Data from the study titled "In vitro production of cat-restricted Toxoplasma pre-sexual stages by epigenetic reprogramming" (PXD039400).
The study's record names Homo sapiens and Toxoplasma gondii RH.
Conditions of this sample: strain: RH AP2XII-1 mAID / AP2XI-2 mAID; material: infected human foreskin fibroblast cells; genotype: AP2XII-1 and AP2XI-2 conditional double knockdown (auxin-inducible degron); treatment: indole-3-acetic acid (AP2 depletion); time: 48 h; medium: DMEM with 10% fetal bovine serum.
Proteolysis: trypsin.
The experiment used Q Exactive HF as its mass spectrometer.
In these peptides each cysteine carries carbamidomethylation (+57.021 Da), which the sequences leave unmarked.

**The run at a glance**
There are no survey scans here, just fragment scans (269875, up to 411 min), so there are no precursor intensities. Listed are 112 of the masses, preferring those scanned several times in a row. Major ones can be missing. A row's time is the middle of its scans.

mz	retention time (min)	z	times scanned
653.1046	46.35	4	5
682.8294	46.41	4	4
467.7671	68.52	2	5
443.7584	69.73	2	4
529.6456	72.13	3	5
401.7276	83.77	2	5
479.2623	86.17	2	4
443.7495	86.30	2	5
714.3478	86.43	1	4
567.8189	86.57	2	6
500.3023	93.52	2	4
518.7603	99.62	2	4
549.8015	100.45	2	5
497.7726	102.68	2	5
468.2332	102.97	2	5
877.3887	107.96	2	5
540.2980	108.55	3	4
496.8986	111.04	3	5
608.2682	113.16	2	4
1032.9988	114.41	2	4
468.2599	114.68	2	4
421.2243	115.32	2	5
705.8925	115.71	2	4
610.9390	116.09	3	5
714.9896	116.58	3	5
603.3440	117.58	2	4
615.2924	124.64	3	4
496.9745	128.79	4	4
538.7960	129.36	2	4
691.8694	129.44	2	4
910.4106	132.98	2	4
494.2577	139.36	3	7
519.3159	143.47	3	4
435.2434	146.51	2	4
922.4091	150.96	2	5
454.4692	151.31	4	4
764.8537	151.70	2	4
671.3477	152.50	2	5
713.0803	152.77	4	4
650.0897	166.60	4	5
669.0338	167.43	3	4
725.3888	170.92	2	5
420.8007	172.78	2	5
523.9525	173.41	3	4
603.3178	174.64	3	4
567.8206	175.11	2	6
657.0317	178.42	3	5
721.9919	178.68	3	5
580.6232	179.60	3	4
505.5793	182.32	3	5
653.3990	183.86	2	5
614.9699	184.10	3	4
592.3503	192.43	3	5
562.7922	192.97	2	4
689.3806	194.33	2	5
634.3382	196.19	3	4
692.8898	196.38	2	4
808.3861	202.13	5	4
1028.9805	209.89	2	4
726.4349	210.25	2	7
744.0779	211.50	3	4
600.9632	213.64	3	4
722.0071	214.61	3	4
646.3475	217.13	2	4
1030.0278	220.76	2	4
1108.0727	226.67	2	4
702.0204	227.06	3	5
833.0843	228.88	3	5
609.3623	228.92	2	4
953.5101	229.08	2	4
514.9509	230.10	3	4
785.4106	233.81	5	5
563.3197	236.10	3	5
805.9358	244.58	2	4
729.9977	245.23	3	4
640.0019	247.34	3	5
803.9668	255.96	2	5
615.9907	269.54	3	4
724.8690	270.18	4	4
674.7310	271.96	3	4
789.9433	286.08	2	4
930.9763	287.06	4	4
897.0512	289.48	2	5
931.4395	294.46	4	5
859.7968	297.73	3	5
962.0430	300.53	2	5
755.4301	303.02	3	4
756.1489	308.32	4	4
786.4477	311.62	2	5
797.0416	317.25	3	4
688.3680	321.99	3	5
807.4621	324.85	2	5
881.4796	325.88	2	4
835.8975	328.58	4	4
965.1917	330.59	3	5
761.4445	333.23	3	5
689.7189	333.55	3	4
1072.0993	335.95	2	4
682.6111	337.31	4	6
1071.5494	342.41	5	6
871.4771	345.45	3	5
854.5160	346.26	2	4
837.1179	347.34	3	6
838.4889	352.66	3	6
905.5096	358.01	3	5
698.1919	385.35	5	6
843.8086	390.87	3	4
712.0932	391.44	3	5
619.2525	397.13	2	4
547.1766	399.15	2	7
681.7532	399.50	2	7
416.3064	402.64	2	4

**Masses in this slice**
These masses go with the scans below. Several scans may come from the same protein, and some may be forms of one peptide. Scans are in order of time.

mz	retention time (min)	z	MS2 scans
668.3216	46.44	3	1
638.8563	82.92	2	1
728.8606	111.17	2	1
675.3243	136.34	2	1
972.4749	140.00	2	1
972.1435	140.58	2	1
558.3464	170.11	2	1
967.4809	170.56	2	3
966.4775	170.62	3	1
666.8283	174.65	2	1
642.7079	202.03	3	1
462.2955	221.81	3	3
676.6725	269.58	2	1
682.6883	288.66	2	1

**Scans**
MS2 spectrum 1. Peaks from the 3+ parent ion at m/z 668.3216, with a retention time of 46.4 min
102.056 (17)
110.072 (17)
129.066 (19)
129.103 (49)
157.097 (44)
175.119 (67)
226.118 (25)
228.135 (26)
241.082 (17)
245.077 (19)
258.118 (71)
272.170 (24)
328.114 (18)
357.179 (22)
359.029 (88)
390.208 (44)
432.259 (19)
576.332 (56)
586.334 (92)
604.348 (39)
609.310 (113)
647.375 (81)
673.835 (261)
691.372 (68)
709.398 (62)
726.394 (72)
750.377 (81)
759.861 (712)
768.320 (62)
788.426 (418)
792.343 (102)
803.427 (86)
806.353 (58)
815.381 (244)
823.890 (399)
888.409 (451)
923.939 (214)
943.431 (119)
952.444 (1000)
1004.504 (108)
Candidates, best first:
* VGAEQGDEGRSEPSTASGLR (prob. 0.99)
Marked peaks: 102.056 imm(E) | 129.066 int(GA) | 129.103 a2 | 157.097 b2 | 175.119 y1 | 228.135 b3 | 245.077 int(DE) | 357.179 b4 | 432.259 y4 | 586.334 y6-H2O | 604.348 y6 | 609.310 y12^2 | 673.835 y13^2 | 691.372 y7 | 759.861 y15^2 | 768.320 b8-H2O | 788.426 y8 | 815.381 y16-NH3^2 | 823.890 y16^2 | 888.409 y17^2 | 923.939 y18^2 | 943.431 y19-H2O^2 | 952.444 y19^2 | 1004.504 y10

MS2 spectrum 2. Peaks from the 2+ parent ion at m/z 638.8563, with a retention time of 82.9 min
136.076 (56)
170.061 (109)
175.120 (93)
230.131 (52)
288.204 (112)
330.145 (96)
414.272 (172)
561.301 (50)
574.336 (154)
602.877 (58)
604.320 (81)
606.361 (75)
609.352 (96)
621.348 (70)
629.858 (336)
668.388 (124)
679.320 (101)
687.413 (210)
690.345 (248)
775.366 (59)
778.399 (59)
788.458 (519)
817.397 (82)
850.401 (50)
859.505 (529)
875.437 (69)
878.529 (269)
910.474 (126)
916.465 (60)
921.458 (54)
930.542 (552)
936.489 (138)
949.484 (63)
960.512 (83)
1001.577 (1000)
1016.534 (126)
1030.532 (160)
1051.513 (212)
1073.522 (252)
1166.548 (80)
Candidates, best first:
* QFAAATIQTIGR (prob. 0.99)
Marked peaks: 175.120 y1 | 330.145 b3-NH3 | 574.336 y5 | 629.858 p-H2O^2 | 687.413 y6 | 788.458 y7 | 859.505 y8 | 930.542 y9 | 1001.577 y10

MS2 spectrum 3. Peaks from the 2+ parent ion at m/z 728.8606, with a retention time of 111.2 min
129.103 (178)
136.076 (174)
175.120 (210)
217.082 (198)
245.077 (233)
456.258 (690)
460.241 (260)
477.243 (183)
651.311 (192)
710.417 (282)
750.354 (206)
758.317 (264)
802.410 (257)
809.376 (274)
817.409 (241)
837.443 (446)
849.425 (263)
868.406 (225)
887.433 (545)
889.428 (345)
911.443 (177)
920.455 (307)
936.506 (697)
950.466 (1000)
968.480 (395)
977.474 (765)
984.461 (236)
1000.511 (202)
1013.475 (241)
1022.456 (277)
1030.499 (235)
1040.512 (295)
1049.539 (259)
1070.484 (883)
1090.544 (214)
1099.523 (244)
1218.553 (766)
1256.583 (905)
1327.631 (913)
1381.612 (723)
Candidates, best first:
* KADTEEEFLAFR selected as M+1 (prob. 0.30)
* EMM[Oxidation]LVTSGAVAFGK (prob. 0.30)
Marked peaks (first sequence): 175.120 y1 | 1040.512 y8 | 1256.583 y10 | 1327.631 y11

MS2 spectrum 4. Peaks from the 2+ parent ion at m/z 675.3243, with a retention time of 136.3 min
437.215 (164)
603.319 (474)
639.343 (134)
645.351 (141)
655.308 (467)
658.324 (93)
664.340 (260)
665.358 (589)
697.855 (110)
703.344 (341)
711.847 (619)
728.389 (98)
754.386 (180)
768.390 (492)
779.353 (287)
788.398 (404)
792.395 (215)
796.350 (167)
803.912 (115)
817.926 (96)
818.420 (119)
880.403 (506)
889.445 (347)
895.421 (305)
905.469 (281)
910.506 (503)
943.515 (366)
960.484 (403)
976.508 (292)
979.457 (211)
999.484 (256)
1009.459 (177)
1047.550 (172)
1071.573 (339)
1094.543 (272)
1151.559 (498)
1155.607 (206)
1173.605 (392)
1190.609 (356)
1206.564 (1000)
Candidates, best first:
* DGEAALDM[Oxidation]LIER selected as M+1 (prob. 0.70)
Marked peaks: 728.389 y6-CH4SO | 792.395 y6 | 905.469 y7 | 976.508 y8 | 1047.550 y9

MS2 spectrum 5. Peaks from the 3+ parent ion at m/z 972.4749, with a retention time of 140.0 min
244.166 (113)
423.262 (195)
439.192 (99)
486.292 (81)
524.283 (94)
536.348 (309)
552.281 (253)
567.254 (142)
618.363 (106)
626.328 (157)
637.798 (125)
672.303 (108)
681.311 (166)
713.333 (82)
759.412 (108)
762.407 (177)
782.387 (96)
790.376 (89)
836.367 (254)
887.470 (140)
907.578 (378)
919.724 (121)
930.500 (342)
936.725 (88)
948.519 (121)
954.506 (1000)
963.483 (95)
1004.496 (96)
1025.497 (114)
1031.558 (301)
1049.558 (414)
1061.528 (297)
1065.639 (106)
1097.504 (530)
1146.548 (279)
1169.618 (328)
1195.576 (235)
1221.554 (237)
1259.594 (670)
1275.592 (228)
Candidates, best first:
* SVHDLPLSVTPADAAAM[Oxidation]CSSGASESVLPK selected as M+2 (prob. 0.90)
Marked peaks: 244.166 y2 | 439.192 b4 | 552.281 b5 | 759.412 y7 | 762.407 b7 | 887.470 y9 | 930.500 b9-H2O | 948.519 b9 | 1031.558 b10-H2O | 1049.558 b10 | 1061.528 y11 | 1221.554 y12

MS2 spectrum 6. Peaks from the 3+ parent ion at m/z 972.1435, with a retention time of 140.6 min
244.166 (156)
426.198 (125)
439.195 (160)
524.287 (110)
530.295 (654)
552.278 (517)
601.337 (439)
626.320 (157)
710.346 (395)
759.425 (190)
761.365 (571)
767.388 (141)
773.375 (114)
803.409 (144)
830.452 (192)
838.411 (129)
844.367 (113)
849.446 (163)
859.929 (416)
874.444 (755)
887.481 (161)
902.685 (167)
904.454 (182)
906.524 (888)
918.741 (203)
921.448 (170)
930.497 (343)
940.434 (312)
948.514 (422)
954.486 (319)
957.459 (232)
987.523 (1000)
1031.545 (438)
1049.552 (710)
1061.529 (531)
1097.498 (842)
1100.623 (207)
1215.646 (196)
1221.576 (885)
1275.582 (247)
Candidates, best first:
* SVHDLPLSVTPADAAAM[Oxidation]CSSGASESVLPK selected as M+1 (prob. 0.85)
Marked peaks: 244.166 y2 | 426.198 int(PADAA) | 439.195 b4 | 552.278 b5 | 759.425 y7 | 830.452 y8 | 849.446 b8 | 887.481 y9 | 930.497 b9-H2O | 948.514 b9 | 1031.545 b10-H2O | 1049.552 b10 | 1221.576 y12

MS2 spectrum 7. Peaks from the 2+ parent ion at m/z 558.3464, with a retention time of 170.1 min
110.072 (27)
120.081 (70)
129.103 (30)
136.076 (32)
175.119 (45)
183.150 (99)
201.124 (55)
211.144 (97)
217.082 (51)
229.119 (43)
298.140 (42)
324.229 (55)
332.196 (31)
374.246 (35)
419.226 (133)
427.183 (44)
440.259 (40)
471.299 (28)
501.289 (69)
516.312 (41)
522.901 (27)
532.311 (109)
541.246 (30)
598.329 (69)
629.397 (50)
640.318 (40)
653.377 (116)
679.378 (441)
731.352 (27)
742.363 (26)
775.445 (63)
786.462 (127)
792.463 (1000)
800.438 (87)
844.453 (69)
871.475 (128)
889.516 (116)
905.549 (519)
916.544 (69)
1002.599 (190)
Candidates, best first:
* LPILFISGQK (prob. 0.99)
Marked peaks: 120.081 imm(F) | 129.103 y1-H2O | 183.150 a2 | 201.124 int(IS) | 211.144 b2 | 324.229 b3 | 332.196 y3 | 374.246 int(ILF) | 419.226 y4 | 471.299 int(PILF) | 532.311 y5 | 679.378 y6 | 792.463 y7 | 905.549 y8 | 1002.599 y9

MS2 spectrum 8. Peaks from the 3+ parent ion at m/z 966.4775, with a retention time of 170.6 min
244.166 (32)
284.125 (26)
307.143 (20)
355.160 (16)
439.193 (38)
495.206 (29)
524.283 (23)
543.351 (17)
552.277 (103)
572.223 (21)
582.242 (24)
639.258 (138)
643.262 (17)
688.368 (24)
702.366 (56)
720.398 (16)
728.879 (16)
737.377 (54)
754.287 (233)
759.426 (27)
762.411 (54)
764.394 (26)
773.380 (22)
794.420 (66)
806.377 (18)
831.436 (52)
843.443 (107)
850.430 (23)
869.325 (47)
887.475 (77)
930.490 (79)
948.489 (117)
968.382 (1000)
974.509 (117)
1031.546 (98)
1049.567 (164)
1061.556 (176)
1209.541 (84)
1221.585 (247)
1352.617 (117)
Candidates, best first:
* SVHDLPLSVTPADAAAMCSSGASESVLPK (prob. 0.90)
Marked peaks: 244.166 y2 | 284.125 int(PAD) | 355.160 int(PADA) | 439.193 b4 | 524.283 a5 | 543.351 y5 | 552.277 b5 | 702.366 b14^2 | 728.879 b15-H2O^2 | 759.426 y7 | 762.411 b7 | 764.394 b16-H2O^2 | 831.436 b8-H2O | 887.475 y9 | 930.490 b9-H2O | 974.509 y10 | 1031.546 b10-H2O | 1049.567 b10 | 1061.556 y11 | 1221.585 y12 | 1352.617 y13

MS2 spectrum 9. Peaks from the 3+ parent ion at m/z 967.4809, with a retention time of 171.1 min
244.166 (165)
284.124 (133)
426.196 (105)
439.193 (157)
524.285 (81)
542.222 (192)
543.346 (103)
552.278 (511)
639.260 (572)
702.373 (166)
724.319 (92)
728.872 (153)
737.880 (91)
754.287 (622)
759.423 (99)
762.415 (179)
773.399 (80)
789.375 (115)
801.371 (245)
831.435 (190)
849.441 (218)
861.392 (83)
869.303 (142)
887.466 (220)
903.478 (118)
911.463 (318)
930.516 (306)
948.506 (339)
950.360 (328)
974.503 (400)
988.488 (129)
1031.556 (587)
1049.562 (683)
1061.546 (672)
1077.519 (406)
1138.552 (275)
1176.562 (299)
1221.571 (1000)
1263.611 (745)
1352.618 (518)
Candidates, best first:
* SVHDLPLSVTPADAAAMCSSGASESVLPK selected as M+3 (prob. 0.99)
Marked peaks: 244.166 y2 | 284.124 int(PAD) | 426.196 int(PADAA) | 439.193 b4 | 524.285 a5 | 543.346 y5 | 552.278 b5 | 702.373 b14^2 | 728.872 b15-H2O^2 | 737.880 b15^2 | 759.423 y7 | 762.415 b7 | 773.399 b16^2 | 831.435 b8-H2O | 849.441 b8 | 930.516 b9-H2O | 948.506 b9 | 974.503 y10 | 1031.556 b10-H2O | 1049.562 b10 | 1061.546 y11 | 1221.571 y12 | 1352.618 y13

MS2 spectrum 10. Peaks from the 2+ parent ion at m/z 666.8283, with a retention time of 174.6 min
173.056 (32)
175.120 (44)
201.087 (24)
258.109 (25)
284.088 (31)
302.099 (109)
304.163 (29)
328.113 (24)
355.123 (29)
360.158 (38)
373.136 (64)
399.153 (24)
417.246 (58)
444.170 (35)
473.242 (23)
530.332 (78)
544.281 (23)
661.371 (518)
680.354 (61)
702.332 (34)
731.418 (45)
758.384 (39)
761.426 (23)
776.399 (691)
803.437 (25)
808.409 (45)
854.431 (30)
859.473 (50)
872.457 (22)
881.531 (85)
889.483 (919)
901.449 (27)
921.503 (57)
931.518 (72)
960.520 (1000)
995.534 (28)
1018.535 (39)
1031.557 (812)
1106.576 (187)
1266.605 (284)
Candidates, best first:
* DGEAALDMLIER (prob. 0.99)
Marked peaks: 173.056 b2 | 175.120 y1 | 201.087 int(EA) | 258.109 int(GEA) | 284.088 b3-H2O | 302.099 b3 | 304.163 y2 | 355.123 b4-H2O | 360.158 int(LDM) | 373.136 b4 | 417.246 y3 | 444.170 b5 | 473.242 int(LDML) | 530.332 y4 | 661.371 y5 | 758.384 y6-H2O | 776.399 y6 | 872.457 y7-NH3 | 889.483 y7 | 960.520 y8 | 1031.557 y9
Probably mixed in: VVAVDLHCGQIQGFFGPR, 3+, precursor 667.35. Ions: 680.354 y6 | 808.409 y7 | 1106.576 y10 | 1266.605 y11

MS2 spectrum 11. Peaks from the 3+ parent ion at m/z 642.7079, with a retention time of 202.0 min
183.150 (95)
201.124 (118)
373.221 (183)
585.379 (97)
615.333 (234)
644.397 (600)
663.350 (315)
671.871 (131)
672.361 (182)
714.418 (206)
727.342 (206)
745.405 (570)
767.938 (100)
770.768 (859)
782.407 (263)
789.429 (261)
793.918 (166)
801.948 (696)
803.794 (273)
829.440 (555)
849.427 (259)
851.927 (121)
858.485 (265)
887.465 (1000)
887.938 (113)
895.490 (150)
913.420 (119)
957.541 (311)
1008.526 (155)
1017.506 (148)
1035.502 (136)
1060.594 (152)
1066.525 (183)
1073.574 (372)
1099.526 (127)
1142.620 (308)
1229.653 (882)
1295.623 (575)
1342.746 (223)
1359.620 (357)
Against scan 7, this peptide measures about 810.42 Da heavier. Moved by the same mass: scan 7's y3 to 1142.620 (y10 here), y4 to 1229.653 (y11 here), y5 to 1342.746 (y12 here).
Candidates, best first:
* LPILFISGQKDELVPTR (prob. 0.99)
Marked peaks: 183.150 a2 | 201.124 int(IS) | 373.221 y3 | 585.379 y5 | 615.333 y11^2 | 671.871 y12^2 | 714.418 y6 | 745.405 y13^2 | 801.948 y14^2 | 829.440 y7 | 858.485 y15^2 | 957.541 y8 | 1142.620 y10 | 1229.653 y11 | 1342.746 y12

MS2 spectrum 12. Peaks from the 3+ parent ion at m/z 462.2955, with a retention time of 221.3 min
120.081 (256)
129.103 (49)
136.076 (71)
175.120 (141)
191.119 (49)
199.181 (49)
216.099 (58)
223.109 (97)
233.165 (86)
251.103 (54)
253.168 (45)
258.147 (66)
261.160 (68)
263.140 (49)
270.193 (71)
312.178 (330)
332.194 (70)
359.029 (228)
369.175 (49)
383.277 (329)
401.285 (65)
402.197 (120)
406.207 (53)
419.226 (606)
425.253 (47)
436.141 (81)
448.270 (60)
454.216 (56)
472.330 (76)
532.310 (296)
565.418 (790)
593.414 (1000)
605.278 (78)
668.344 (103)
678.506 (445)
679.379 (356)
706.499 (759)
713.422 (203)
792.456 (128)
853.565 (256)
Relative to scan 7, the neutral mass is about 269.19 Da heavier. The peaks in common include that scan's y3, y4, y5, y6 and y7. Shifted by that mass: scan 7's b3 to 593.414 (b5 here).
Candidates, best first:
* LRLPILFISGQK (prob. 0.99)
Marked peaks: 120.081 imm(F) | 129.103 y1-H2O | 233.165 int(LF-CO) | 253.168 b2-NH3 | 258.147 y2-NH3 | 261.160 int(LF) | 270.193 b2 | 332.194 y3 | 383.277 b3 | 402.197 y4-NH3 | 419.226 y4 | 532.310 y5 | 565.418 a5 | 593.414 b5 | 678.506 a6 | 679.379 y6 | 706.499 b6 | 792.456 y7 | 853.565 b7

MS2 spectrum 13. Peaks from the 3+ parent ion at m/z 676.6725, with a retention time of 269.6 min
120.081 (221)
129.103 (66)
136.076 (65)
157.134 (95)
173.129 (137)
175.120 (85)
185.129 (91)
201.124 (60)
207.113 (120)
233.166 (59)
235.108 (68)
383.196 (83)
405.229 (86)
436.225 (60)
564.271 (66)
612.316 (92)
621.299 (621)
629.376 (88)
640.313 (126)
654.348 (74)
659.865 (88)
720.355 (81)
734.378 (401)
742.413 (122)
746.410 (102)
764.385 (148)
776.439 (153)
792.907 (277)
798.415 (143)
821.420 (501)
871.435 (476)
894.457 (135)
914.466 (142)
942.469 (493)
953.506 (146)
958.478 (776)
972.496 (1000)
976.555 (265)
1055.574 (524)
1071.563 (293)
Candidates, best first:
* ALEEPAVDMLHTVTDMVR selected as M+1 (prob. 0.90)
Marked peaks: 157.134 a2 | 175.120 y1 | 185.129 b2 | 383.196 int(PAVD) | 405.229 y3 | 621.299 y5 | 821.420 y7 | 958.478 y8 | 1071.563 y9

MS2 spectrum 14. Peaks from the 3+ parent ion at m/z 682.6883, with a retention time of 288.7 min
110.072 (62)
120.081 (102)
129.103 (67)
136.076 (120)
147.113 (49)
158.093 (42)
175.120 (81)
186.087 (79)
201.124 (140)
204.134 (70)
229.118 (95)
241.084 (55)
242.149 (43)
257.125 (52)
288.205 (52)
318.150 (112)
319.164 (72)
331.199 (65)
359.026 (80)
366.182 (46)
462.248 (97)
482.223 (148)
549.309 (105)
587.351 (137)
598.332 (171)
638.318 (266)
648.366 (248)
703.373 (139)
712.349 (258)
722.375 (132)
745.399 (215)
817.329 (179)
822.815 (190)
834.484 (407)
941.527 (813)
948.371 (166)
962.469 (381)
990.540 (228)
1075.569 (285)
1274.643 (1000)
Candidates, best first:
* NAAVVM[Oxidation]AVAQLYW[Dioxidation]HISPK (prob. 0.35)
Marked peaks: 110.072 imm(H) | 129.103 y1-H2O | 136.076 imm(Y) | 147.113 y1 | 158.093 a2 | 186.087 b2 | 242.149 int(AAV) | 257.125 b3 | 318.150 int(VM[Oxidation]A) | 331.199 y3 | 962.469 y7 | 1075.569 y8 | 1274.643 y10

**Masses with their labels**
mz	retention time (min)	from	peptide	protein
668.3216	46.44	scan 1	VGAEQGDEGRSEPSTASGLR	Phospholipase/carboxylesterase (B9PX11)
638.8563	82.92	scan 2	QFAAATIQTIGR	AP3B1
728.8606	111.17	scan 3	KADTEEEFLAFR selected as M+1 (only a guess)	-
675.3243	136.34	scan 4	DGEAALDM[Oxidation]LIER selected as M+1 (uncertain)	Phospholipase/carboxylesterase (B9PX11), if the peptide is right
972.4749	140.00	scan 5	SVHDLPLSVTPADAAAM[Oxidation]CSSGASESVLPK selected as M+2	Phospholipase/carboxylesterase (B9PX11)
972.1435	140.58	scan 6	SVHDLPLSVTPADAAAM[Oxidation]CSSGASESVLPK selected as M+1	Phospholipase/carboxylesterase (B9PX11)
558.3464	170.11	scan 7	LPILFISGQK	Phospholipase/carboxylesterase (B9PX11)
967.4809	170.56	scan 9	SVHDLPLSVTPADAAAMCSSGASESVLPK selected as M+3	Phospholipase/carboxylesterase (B9PX11)
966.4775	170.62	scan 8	SVHDLPLSVTPADAAAMCSSGASESVLPK	Phospholipase/carboxylesterase (B9PX11)
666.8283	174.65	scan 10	DGEAALDMLIER	Phospholipase/carboxylesterase (B9PX11)
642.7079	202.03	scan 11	LPILFISGQKDELVPTR	Phospholipase/carboxylesterase (B9PX11)
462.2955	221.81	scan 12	LRLPILFISGQK	Phospholipase/carboxylesterase (B9PX11)
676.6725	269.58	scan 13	ALEEPAVDMLHTVTDMVR selected as M+1	MX1
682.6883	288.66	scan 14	NAAVVM[Oxidation]AVAQLYW[Dioxidation]HISPK (only a guess)	AP3B1, if the peptide is right

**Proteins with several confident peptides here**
- Scans 1, 5, 6, 7, 8, 9, 10, 11 and 12: 6 peptides of Phospholipase/carboxylesterase (BN1205_058030, B9PX11, Toxoplasma gondii). These scans cover residues 164-175, 256-274, 371-399 and 465-484 of its 497 residues. Scan 4 may belong here too.